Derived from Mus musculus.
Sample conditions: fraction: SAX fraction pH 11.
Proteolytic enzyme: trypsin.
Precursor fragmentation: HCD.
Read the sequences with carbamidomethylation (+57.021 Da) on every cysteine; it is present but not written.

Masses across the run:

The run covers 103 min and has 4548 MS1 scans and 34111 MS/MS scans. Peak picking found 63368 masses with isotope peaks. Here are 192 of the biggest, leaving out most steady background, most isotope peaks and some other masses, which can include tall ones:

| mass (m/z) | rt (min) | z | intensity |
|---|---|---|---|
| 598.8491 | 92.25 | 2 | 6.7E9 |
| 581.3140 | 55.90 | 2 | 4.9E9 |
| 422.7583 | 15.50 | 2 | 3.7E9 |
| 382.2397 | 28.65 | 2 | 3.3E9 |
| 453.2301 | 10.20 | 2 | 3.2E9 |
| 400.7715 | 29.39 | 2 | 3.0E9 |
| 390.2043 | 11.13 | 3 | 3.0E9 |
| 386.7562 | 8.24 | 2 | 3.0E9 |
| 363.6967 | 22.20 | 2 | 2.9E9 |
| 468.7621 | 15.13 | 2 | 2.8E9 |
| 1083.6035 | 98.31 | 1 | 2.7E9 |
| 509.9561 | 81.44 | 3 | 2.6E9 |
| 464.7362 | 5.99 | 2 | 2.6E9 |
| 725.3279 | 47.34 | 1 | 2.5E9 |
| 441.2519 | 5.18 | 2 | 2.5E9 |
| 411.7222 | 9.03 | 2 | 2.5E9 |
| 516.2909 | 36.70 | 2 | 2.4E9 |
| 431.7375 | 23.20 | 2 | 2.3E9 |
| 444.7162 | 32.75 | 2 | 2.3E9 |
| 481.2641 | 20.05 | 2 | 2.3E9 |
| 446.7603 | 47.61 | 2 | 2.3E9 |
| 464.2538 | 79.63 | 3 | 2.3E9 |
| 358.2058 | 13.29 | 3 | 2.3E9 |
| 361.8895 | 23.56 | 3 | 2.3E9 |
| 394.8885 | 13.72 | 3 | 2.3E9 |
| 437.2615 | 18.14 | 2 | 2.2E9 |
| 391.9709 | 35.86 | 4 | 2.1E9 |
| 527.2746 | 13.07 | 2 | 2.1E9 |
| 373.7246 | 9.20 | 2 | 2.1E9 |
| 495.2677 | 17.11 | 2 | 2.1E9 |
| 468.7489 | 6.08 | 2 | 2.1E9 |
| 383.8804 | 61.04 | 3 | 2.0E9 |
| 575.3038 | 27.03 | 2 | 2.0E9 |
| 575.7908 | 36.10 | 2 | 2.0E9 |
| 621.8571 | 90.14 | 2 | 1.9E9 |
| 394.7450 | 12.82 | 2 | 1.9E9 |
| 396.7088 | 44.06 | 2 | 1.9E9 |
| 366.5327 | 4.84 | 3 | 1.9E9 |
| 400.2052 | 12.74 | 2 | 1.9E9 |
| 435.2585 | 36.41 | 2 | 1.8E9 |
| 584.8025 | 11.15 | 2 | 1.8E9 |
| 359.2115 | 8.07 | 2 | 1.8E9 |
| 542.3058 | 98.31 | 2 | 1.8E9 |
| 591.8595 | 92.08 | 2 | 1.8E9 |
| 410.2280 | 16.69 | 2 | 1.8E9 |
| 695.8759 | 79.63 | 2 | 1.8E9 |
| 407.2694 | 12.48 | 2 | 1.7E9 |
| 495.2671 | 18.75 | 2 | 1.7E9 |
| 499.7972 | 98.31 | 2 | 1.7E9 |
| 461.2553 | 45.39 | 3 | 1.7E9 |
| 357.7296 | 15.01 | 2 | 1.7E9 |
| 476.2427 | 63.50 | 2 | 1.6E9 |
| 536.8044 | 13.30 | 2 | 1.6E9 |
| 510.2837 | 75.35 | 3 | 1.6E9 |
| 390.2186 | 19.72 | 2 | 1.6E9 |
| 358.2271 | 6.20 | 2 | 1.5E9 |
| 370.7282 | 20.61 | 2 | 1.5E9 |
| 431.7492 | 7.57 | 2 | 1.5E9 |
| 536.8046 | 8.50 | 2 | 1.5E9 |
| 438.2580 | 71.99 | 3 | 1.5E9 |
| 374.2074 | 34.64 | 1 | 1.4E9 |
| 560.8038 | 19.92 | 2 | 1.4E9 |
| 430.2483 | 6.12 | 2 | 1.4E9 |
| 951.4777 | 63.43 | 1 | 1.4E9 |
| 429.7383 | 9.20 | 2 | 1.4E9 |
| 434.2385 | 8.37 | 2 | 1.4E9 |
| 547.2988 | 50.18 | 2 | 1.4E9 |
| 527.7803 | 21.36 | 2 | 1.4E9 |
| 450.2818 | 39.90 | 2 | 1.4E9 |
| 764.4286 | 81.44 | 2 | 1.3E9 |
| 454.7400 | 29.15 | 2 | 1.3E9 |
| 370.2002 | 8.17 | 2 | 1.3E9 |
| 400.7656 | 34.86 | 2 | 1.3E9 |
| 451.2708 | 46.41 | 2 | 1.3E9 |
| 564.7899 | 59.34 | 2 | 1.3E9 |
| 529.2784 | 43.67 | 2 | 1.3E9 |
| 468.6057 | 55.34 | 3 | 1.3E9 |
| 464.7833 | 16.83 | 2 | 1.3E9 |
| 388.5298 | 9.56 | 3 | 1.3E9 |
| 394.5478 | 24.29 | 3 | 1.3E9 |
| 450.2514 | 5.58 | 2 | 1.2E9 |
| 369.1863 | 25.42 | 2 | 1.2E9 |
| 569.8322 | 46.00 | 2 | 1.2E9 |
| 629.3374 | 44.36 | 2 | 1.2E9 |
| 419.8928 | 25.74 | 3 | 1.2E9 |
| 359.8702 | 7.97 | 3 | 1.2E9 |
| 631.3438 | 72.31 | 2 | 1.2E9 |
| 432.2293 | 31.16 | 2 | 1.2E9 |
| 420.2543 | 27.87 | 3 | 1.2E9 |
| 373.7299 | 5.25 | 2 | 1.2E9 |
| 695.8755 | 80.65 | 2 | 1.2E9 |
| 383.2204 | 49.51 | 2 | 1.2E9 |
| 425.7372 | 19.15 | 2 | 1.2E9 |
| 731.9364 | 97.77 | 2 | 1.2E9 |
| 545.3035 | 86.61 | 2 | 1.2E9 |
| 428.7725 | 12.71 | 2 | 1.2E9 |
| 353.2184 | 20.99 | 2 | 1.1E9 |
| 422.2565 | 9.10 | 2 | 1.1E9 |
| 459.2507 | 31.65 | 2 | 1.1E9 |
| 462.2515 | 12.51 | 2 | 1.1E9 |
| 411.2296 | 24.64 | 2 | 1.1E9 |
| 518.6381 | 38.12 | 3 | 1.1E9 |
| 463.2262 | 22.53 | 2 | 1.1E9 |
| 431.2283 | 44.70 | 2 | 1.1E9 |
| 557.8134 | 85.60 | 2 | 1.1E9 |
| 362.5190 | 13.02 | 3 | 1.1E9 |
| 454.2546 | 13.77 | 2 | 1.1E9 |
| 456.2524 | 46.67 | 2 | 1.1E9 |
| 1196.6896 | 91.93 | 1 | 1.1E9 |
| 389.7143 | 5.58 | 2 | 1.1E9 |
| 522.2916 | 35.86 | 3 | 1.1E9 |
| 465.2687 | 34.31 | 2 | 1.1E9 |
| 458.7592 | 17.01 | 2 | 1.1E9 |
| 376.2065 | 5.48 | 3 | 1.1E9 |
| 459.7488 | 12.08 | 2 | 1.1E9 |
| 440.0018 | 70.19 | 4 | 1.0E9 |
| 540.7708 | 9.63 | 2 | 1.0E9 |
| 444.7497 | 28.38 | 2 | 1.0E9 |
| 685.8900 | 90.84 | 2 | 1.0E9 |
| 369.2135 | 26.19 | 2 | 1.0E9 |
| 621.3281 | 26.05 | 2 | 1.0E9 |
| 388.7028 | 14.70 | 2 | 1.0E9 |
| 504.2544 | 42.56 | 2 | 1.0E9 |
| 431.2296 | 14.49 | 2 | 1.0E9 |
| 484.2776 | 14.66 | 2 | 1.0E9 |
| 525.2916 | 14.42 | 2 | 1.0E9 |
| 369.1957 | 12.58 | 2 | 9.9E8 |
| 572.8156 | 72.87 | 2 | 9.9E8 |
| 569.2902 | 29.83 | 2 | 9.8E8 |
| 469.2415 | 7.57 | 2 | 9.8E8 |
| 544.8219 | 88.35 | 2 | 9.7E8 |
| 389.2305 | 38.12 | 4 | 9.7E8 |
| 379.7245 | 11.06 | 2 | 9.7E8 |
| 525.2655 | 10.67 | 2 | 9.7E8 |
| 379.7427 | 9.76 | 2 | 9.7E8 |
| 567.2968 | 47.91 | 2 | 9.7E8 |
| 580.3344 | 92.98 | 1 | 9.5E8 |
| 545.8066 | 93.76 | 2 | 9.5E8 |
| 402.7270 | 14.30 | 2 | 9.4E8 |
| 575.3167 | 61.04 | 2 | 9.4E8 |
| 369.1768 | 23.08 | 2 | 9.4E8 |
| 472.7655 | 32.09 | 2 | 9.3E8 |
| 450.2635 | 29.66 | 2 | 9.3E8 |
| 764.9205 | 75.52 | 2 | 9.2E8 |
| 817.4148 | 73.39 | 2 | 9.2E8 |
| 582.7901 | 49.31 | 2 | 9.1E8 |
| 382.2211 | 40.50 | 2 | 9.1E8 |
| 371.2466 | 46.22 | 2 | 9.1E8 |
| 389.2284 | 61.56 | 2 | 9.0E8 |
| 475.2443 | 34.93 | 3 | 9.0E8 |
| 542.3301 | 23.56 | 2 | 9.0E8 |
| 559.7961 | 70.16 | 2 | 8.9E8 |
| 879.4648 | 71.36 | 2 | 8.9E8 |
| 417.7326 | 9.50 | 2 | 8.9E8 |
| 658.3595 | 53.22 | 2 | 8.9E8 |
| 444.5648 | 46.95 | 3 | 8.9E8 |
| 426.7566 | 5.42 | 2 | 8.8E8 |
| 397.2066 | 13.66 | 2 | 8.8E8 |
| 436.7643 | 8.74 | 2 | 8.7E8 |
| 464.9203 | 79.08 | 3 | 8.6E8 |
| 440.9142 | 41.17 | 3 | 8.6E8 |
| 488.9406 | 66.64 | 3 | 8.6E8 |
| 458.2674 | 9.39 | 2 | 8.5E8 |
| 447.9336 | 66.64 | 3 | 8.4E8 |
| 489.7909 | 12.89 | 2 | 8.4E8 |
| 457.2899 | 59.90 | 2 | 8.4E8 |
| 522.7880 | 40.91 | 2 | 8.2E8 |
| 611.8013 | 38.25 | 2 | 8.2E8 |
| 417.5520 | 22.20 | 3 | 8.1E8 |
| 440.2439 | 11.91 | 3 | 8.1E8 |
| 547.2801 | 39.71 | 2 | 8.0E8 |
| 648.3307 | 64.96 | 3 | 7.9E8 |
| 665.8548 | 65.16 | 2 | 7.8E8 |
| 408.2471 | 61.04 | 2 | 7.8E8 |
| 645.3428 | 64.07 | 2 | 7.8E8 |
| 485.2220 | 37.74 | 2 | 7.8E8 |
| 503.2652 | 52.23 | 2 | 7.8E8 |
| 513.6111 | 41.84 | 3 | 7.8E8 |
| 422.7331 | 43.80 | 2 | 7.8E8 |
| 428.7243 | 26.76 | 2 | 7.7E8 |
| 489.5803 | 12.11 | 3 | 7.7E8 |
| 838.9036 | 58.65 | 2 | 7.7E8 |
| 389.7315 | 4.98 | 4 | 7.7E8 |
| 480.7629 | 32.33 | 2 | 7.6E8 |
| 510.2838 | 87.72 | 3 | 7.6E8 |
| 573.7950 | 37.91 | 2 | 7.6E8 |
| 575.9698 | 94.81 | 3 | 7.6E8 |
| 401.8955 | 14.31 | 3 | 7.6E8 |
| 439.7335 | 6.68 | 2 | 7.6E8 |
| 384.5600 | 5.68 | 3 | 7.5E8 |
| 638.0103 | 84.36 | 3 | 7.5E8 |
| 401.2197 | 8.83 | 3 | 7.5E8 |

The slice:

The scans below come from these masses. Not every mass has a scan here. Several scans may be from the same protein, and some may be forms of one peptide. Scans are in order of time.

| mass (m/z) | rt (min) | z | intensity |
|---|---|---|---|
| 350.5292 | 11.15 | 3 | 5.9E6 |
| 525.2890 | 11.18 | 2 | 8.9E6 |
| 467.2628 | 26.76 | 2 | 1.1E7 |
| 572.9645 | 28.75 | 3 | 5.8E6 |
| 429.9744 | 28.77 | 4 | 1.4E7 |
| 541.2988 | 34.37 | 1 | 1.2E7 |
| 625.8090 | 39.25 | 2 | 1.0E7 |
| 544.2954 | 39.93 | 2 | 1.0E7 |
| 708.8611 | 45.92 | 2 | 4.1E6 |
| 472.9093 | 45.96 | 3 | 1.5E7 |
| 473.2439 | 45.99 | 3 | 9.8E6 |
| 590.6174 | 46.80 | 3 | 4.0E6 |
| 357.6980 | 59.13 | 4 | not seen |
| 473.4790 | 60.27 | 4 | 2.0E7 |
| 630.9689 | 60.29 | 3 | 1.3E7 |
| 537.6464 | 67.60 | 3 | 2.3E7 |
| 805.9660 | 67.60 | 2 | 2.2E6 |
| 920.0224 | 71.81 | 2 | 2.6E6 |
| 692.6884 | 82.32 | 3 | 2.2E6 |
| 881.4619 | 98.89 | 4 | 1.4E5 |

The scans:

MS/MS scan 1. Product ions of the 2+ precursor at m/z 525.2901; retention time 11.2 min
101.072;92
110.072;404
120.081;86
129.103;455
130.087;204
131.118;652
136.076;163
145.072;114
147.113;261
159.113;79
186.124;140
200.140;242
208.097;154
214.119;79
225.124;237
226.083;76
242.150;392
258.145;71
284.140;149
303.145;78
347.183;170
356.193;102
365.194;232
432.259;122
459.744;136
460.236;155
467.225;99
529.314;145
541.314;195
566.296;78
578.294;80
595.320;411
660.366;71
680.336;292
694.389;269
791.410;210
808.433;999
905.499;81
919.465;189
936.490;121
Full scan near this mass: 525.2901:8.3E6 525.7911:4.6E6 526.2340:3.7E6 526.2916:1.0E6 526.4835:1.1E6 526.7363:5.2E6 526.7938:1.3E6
Assigned peaks:
y1	147.113
y3	432.259
y4	595.320
y5	694.389
y6	808.433
y7	936.490
b2	242.150
b3	356.193
y1-H2O	129.103
y1-NH3	130.087
y2-H2O	258.145
y4-NH3	578.294
y6-NH3	791.410
y7-NH3	919.465
y7-H2O²⁺	459.744
y7-NH3²⁺	460.236
b2-NH3	225.124
internal NV-CO	186.124
internal NV	214.119
Imm-Q	101.072
Imm-Y	136.076
Peptide call: LQNVYREK
How sure: 0.99
Source protein: NEDD8-activating enzyme E1 regulatory subunit (Nae1, Q8VBW6)

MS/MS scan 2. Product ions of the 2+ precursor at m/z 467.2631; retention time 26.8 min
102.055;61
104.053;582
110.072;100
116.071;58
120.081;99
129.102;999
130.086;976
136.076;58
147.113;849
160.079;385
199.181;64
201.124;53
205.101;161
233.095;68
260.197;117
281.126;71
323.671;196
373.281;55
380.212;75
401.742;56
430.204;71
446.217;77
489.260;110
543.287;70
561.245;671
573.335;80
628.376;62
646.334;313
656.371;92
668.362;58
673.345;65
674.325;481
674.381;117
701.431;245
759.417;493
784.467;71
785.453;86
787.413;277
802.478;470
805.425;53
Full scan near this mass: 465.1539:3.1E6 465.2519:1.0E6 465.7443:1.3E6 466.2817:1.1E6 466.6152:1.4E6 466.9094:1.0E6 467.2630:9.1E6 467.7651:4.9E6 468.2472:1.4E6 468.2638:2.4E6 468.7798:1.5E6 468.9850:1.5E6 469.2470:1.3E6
Assigned peaks:
y1	147.113
y2	260.197
y3	373.281
y6	701.431
y7	802.478
y7²⁺	401.742
b2	233.095
b4	446.217
b5	561.245
b5²⁺	281.126
b6	674.325
b7	787.413
y1-H2O	129.102
y1-NH3	130.086
y7-H2O	784.467
y7-NH3	785.453
a2	205.101
a6	646.334
a7	759.417
internal TGRD	430.204
Imm-M	104.053
Peptide call: MTGRDLLK
How sure: 0.99
Source protein: Pleckstrin homology domain-containing family A member 7 (Plekha7, Q3UIL6)

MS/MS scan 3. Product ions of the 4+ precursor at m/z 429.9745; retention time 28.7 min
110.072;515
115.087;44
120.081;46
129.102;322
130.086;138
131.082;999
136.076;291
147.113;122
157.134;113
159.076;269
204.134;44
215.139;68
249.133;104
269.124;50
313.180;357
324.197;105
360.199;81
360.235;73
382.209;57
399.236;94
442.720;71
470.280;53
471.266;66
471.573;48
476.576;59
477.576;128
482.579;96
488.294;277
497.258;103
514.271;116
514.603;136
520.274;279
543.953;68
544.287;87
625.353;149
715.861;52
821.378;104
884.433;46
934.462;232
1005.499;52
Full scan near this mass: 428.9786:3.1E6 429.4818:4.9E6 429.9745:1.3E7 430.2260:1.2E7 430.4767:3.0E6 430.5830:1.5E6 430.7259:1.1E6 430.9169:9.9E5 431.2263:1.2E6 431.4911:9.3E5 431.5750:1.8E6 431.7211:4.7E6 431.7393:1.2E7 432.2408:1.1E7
Assigned peaks:
y1	147.113
y2	204.134
y3	360.235
y4	488.294
y5	625.353
y5²⁺	313.180
y8	884.433
y8²⁺	442.720
y12³⁺	482.579
y13³⁺	520.274
y14³⁺	543.953
b2	159.076
y1-H2O	129.102
y1-NH3	130.086
y4-H2O	470.280
y4-NH3	471.266
a2	131.082
internal LER	399.236
Imm-H	110.072
Imm-Y	136.076
y14³⁺ 13C	544.287
Peptide call: SALERLYSGDHQRGK
How sure: 0.99
Source protein: Pleckstrin homology domain-containing family A member 7 (Plekha7, Q3UIL6)

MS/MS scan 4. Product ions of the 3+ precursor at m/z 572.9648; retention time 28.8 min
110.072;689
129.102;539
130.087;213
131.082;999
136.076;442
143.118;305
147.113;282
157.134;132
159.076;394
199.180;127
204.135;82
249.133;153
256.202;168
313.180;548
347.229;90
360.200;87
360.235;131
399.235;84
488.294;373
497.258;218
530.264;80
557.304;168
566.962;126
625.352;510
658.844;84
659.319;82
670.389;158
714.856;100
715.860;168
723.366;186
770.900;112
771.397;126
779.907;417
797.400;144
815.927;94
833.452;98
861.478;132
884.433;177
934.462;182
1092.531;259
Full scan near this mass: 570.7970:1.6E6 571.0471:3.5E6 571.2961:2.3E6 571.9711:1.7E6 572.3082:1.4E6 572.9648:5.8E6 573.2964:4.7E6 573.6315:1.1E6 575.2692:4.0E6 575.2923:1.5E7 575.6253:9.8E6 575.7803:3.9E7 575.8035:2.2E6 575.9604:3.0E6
The same neutral mass as scan 3, in a different charge state and at about the same time. Shared peaks include scan 3's b2, y1, y2, y3, y4, y5, y5²⁺ and y8.
Assigned peaks:
y1	147.113
y2	204.135
y3	360.235
y4	488.294
y5	625.352
y5²⁺	313.180
y7	797.400
y8	884.433
y11²⁺	658.844
y12²⁺	723.366
y13²⁺	779.907
b2	159.076
b5	557.304
b6	670.389
b7	833.452
b10	1092.531
y1-H2O	129.102
y1-NH3	130.087
y12-NH3²⁺	714.856
y13-H2O²⁺	770.900
y13-NH3²⁺	771.397
a2	131.082
p-H2O³⁺	566.962
internal LER	399.235
Imm-H	110.072
Imm-Y	136.076
Peptide call: SALERLYSGDHQRGK
How sure: 0.99
Source protein: Pleckstrin homology domain-containing family A member 7 (Plekha7, Q3UIL6)

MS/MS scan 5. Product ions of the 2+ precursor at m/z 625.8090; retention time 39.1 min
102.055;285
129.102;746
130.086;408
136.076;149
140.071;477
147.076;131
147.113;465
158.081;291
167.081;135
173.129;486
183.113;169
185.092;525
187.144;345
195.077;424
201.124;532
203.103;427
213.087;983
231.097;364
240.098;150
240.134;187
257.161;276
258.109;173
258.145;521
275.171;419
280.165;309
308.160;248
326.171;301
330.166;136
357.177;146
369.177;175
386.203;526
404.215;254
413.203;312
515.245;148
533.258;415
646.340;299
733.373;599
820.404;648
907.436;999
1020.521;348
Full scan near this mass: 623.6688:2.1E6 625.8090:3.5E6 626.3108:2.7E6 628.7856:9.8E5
Assigned peaks:
y1	147.113
y2	275.171
y3	404.215
y4	533.258
y5	646.340
y6	733.373
y7	820.404
y8	907.436
y9	1020.521
b2	231.097
y1-H2O	129.102
y1-NH3	130.086
y2-H2O	257.161
y2-NH3	258.145
y3-H2O	386.203
y4-H2O	515.245
b2-H2O	213.087
b3-H2O	326.171
b4-H2O	413.203
a1	102.055
a2	203.103
internal LS-CO	173.129
internal LS-H2O	183.113
internal LS	201.124
internal EQ-H2O	240.098
internal EQ	258.109
internal SLE	330.166
Peptide call: ETLSSSLEEQK
How sure: 0.99
Source protein: Thyroid hormone receptor interactor 11 (Trip11, B2RY51)

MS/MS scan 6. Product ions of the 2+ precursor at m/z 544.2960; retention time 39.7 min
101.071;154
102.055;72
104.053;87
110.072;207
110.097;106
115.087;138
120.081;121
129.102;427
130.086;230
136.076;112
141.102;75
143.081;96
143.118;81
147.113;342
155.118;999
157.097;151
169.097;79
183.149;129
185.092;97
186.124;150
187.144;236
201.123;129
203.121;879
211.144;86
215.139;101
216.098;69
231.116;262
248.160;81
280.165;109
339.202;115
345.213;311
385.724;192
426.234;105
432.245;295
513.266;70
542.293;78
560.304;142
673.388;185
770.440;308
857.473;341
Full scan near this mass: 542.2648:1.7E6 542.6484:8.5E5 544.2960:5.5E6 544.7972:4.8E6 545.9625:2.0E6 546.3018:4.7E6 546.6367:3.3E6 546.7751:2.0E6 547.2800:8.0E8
Assigned peaks:
y1	147.113
y2	248.160
y3	345.213
y4	432.245
y5	560.304
y6	673.388
y7	770.440
y7²⁺	385.724
y8	857.473
b2	231.116
y1-H2O	129.102
y1-NH3	130.086
y5-H2O	542.293
a2	203.121
internal SP-CO	157.097
internal PL-CO	183.149
internal SP	185.092
internal PL	211.144
internal QS	216.098
internal PLQ	339.202
internal SPLQ	426.234
Imm-Q	101.071
Imm-M	104.053
Peptide call: VMSPLQSPTK
How sure: 0.99
Source protein: Pleckstrin homology domain-containing family A member 7 (Plekha7, Q3UIL6)

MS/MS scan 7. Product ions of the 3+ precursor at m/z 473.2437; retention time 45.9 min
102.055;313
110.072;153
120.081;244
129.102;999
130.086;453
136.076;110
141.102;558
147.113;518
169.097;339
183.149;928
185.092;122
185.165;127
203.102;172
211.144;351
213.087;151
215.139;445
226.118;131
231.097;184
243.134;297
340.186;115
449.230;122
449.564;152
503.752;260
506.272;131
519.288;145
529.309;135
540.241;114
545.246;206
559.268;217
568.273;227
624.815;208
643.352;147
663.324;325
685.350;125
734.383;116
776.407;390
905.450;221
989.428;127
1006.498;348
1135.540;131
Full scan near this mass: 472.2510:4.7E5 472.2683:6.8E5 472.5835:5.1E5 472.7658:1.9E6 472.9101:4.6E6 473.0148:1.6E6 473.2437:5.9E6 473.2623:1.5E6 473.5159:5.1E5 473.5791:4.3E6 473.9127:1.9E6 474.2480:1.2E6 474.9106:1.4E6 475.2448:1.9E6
Assigned peaks:
y1	147.113
y5	663.324
y6	776.407
y7	905.450
y8	1006.498
y8²⁺	503.752
y9	1135.540
y9²⁺	568.273
y10²⁺	624.815
y11³⁺	449.230
b2	169.097
y1-H2O	129.102
y1-NH3	130.086
y9-H2O²⁺	559.268
a2	141.102
internal PLE	340.186
Imm-E	102.055
y11³⁺ 13C	449.564
Peptide call: APLETELCRAEK via the M+1 peak
How sure: 0.99
Source protein: Thyroid hormone receptor interactor 11 (Trip11, B2RY51)

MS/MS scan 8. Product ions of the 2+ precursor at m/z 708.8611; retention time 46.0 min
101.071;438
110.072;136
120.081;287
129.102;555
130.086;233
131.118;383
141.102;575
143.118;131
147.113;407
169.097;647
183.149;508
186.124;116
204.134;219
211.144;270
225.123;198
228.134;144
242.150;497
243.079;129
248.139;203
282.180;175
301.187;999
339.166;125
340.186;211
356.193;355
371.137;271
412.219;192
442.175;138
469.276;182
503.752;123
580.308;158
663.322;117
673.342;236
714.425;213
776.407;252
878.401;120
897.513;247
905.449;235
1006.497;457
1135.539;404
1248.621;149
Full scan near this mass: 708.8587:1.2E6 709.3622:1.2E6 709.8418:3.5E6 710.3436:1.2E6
Assigned peaks:
y1	147.113
y5	663.322
y6	776.407
y7	905.449
y8	1006.497
y8²⁺	503.752
y9	1135.539
y10	1248.621
y11²⁺	673.342
b2	169.097
b3	282.180
y1-H2O	129.102
y1-NH3	130.086
a2	141.102
internal PLE	340.186
Peptide call: APLETELCRAEK
How sure: 0.99
Source protein: Thyroid hormone receptor interactor 11 (Trip11, B2RY51)

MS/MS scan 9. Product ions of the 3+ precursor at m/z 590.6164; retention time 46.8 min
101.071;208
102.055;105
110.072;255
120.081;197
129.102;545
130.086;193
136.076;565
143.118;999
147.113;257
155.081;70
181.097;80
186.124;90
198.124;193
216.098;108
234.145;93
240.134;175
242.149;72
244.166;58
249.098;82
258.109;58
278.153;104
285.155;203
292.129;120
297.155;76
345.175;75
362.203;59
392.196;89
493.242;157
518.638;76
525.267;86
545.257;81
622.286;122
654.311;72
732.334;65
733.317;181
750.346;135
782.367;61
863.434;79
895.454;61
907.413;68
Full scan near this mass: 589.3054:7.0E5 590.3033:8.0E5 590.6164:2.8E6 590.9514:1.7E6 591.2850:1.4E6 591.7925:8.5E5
Assigned peaks:
y1	147.113
y2	278.153
y3	392.196
y4	493.242
y5	622.286
y6	750.346
y7	863.434
b2	186.124
b5	545.257
b8	907.413
y1-H2O	129.102
y1-NH3	130.086
y6-H2O	732.334
y6-NH3	733.317
b3-H2O	297.155
Imm-Q	101.071
Imm-E	102.055
Imm-Y	136.076
Peptide call: GKETEYQALQETNMK
How sure: 0.99
Source protein: Thyroid hormone receptor interactor 11 (Trip11, B2RY51)

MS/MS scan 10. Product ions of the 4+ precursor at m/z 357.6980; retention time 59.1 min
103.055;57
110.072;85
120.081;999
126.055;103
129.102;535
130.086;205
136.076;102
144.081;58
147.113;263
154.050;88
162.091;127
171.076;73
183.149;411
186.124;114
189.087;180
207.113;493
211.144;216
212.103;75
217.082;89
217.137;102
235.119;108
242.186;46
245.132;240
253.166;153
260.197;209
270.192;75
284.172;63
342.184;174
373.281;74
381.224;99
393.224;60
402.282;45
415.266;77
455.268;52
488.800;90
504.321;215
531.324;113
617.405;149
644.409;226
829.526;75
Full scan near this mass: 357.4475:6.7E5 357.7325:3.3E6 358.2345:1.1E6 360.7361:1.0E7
Assigned peaks: none
Peptide call: unidentified

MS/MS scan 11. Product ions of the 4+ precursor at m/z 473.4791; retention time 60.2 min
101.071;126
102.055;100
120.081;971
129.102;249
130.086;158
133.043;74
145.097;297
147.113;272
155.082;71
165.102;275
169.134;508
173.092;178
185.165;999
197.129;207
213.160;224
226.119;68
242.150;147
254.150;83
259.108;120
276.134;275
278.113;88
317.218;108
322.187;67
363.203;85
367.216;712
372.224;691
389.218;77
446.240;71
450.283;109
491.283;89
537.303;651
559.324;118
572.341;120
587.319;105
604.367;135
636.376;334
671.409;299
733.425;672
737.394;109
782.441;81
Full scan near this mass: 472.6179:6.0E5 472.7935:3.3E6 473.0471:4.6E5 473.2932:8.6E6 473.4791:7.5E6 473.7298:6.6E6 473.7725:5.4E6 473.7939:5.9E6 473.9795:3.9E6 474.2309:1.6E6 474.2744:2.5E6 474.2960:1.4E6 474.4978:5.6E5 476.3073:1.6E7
Assigned peaks:
y1	147.113
y3	450.283
y6	737.394
b2	173.092
y1-H2O	129.102
y1-NH3	130.086
b2-H2O	155.082
a2	145.097
Imm-Q	101.071
Imm-E	102.055
Imm-F	120.081
Imm-C(cam)	133.043
Peptide call: TAENFRQFCTGEFRK
How sure: 0.90
Source protein: Peptidyl-prolyl cis-trans isomerase H (Ppih, Q9D868)

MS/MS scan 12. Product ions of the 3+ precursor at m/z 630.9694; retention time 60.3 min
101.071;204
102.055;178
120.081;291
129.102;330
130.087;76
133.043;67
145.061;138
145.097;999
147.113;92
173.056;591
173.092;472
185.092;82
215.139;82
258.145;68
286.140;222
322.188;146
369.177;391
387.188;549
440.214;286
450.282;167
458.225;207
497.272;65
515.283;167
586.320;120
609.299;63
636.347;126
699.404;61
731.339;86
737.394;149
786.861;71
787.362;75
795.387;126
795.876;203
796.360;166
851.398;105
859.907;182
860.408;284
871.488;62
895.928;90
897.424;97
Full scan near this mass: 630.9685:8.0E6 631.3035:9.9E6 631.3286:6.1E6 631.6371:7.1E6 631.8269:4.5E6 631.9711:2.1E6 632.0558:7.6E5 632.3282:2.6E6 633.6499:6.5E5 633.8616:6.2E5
The same neutral mass as scan 11, in a different charge state and at about the same time. Shared peaks include scan 11's b2, y1, y3 and y6.
Assigned peaks:
y1	147.113
y3	450.282
y5	636.347
y6	737.394
y7	897.424
y12²⁺	795.387
y13²⁺	859.907
b2	173.092
y1-H2O	129.102
y1-NH3	130.087
y7-H2O²⁺	440.214
y13-NH3²⁺	851.398
a2	145.097
Imm-Q	101.071
Imm-E	102.055
Imm-F	120.081
Imm-C(cam)	133.043
y13²⁺ 13C	860.408
Peptide call: TAENFRQFCTGEFRK
How sure: 0.99
Source protein: Peptidyl-prolyl cis-trans isomerase H (Ppih, Q9D868)

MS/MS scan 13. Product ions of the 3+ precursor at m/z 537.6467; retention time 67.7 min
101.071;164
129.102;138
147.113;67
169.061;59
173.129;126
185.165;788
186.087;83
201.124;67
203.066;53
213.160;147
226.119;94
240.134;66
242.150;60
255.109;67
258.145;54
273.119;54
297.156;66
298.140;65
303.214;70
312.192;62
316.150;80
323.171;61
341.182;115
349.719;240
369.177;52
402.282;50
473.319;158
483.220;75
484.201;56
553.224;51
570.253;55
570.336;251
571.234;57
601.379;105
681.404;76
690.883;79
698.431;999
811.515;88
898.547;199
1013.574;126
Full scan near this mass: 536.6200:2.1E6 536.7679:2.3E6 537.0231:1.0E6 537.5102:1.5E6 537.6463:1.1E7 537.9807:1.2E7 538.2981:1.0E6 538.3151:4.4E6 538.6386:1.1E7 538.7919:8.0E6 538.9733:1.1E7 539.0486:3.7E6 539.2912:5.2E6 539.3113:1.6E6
Assigned peaks:
y1	147.113
y2	303.214
y3	402.282
y4	473.319
y5	601.379
y6	698.431
y6²⁺	349.719
y7	811.515
y8	898.547
y9	1013.574
b2	213.160
y1-H2O	129.102
y6-NH3	681.404
y13-H2O²⁺	690.883
a2	185.165
internal SL-CO	173.129
internal QG	186.087
internal SL	201.124
internal DS	203.066
internal PQ	226.119
internal GSL-H2O	240.134
internal IQ	242.150
internal QGS-H2O	255.109
internal GSL	258.145
internal QGS	273.119
internal PQA	297.156
internal SLD-H2O	298.140
internal SLD	316.150
Imm-Q	101.071
Peptide call: VIQGSLDSLPQAVRK
How sure: 0.99
Source protein: Phosphoenolpyruvate carboxykinase, cytosolic [GTP] (Pck1, Q9Z2V4)

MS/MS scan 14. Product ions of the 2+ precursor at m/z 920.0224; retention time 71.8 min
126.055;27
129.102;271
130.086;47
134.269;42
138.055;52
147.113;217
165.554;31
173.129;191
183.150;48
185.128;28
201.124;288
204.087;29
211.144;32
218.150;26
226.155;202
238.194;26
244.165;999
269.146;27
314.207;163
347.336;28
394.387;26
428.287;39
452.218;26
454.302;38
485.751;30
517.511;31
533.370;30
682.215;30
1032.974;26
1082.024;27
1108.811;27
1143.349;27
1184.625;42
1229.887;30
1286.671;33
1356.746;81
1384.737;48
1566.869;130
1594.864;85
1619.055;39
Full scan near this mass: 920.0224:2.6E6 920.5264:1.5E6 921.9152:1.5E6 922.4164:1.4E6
Assigned peaks:
y1	147.113
y2	244.165
y4	454.302
b2	201.124
b3	314.207
b10	1184.625
b12	1384.737
y1-H2O	129.102
y1-NH3	130.086
y2-H2O	226.155
a2	173.129
a12	1356.746
internal PI-CO	183.150
internal PI	211.144
Peptide call: TVIITQEQRDTVPIPK via the M+1 peak
How sure: 0.85
Source protein: Phosphoenolpyruvate carboxykinase, cytosolic [GTP] (Pck1, Q9Z2V4)

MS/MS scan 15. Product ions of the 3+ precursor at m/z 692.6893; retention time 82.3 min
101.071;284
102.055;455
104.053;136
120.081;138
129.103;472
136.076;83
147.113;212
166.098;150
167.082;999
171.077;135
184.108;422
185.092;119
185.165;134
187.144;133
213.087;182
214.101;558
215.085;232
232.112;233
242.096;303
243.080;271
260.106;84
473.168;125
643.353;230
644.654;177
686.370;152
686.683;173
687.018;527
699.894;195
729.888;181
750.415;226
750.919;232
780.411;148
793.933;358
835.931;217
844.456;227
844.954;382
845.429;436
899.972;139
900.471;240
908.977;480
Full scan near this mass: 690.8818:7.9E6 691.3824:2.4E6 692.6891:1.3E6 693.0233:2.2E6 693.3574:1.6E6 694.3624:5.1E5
Assigned peaks:
y1	147.113
y10²⁺	643.353
y11²⁺	699.894
y12²⁺	750.415
y13²⁺	793.933
y14²⁺	844.456
y15²⁺	908.977
b2	260.106
y1-H2O	129.103
y15-H2O²⁺	899.972
y15-NH3²⁺	900.471
b2-H2O	242.096
b2-NH3	243.080
b4-NH3	473.168
a1	101.071
a2	232.112
p-H2O³⁺	686.683
p-NH3³⁺	687.018
Imm-E	102.055
Imm-M	104.053
y12²⁺ 13C	750.919
y14²⁺ 13C	844.954
Peptide call: QMETSTLQNEVQRLRDK
How sure: 0.90
Source protein: Thyroid hormone receptor interactor 11 (Trip11, B2RY51)

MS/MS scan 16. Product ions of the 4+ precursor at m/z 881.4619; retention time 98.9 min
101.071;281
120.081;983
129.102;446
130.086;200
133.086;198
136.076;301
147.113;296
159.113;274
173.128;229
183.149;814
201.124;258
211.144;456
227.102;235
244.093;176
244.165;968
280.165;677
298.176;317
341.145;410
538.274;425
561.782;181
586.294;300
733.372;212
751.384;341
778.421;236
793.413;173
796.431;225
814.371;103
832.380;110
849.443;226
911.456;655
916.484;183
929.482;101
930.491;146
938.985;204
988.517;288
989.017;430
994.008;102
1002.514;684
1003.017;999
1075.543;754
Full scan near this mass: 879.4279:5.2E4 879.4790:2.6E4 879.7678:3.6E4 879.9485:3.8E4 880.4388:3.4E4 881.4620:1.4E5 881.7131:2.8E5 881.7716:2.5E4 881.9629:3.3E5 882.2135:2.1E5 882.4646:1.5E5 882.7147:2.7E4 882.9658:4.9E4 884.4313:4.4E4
Assigned peaks:
y1	147.113
y2	244.165
y7	849.443
y9	1075.543
y9²⁺	538.274
b6	586.294
b8	796.431
b9	911.456
b19²⁺	1002.514
y1-H2O	129.102
y1-NH3	130.086
y13-H2O²⁺	751.384
b8-H2O	778.421
b11-H2O²⁺	561.782
b18-H2O²⁺	929.482
b19-NH3²⁺	994.008
internal SL-CO	173.128
internal LP-CO	183.149
internal SL	201.124
internal LP	211.144
internal PE	227.102
internal DQ	244.093
internal SLP-H2O	280.165
internal SLP	298.176
internal PEN	341.145
Imm-Q	101.071
Imm-F	120.081
Imm-Y	136.076
b19²⁺ 13C	1003.017
Peptide call: GDGRSLPLDQTLPRQGPSQPLSFPENYQSLPK
How sure: 0.90
Source protein: Pleckstrin homology domain-containing family A member 7 (Plekha7, Q3UIL6)

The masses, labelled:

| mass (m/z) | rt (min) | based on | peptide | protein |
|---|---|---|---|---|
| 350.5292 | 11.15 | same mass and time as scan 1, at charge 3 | LQNVYREK | Nae1 |
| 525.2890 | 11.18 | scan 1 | LQNVYREK | Nae1 |
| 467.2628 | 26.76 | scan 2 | MTGRDLLK | Plekha7 |
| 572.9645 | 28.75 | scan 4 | SALERLYSGDHQRGK | Plekha7 |
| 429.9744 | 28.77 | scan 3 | SALERLYSGDHQRGK | Plekha7 |
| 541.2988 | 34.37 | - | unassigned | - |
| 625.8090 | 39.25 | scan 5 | ETLSSSLEEQK | Trip11 |
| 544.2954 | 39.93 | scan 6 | VMSPLQSPTK | Plekha7 |
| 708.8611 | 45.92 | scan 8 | APLETELCRAEK | Trip11 |
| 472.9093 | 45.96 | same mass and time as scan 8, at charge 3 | APLETELCRAEK | Trip11 |
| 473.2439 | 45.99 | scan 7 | APLETELCRAEK via the M+1 peak | Trip11 |
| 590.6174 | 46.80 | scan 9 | GKETEYQALQETNMK | Trip11 |
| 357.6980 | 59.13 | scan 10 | unassigned | - |
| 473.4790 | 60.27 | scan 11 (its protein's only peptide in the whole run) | TAENFRQFCTGEFRK | Ppih (rests on one peptide) |
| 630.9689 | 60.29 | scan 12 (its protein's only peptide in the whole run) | TAENFRQFCTGEFRK | Ppih (rests on one peptide) |
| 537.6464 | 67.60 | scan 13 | VIQGSLDSLPQAVRK | Pck1 |
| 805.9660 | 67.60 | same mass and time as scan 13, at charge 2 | VIQGSLDSLPQAVRK | Pck1 |
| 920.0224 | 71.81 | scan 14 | TVIITQEQRDTVPIPK via the M+1 peak | Pck1 |
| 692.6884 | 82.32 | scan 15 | QMETSTLQNEVQRLRDK | Trip11 |
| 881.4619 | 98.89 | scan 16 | GDGRSLPLDQTLPRQGPSQPLSFPENYQSLPK | Plekha7 |

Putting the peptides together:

- Scans 2, 3, 4, 6 and 16: 4 peptides of Pleckstrin homology domain-containing family A member 7 (Plekha7, Q3UIL6). These scans cover residues 441-472, 667-674, 898-907 and 1053-1067 of its 1118 residues.
- Scans 5, 7, 8, 9 and 15: 4 peptides of Thyroid hormone receptor interactor 11 (Trip11, B2RY51). These scans cover residues 716-727, 791-801, 1471-1485 and 1554-1570 of its 1976 residues.
- Scans 13 and 14: 2 peptides of Phosphoenolpyruvate carboxykinase, cytosolic [GTP] (Pck1, Q9Z2V4). These scans cover residues 15-29 and 92-107 of its 622 residues.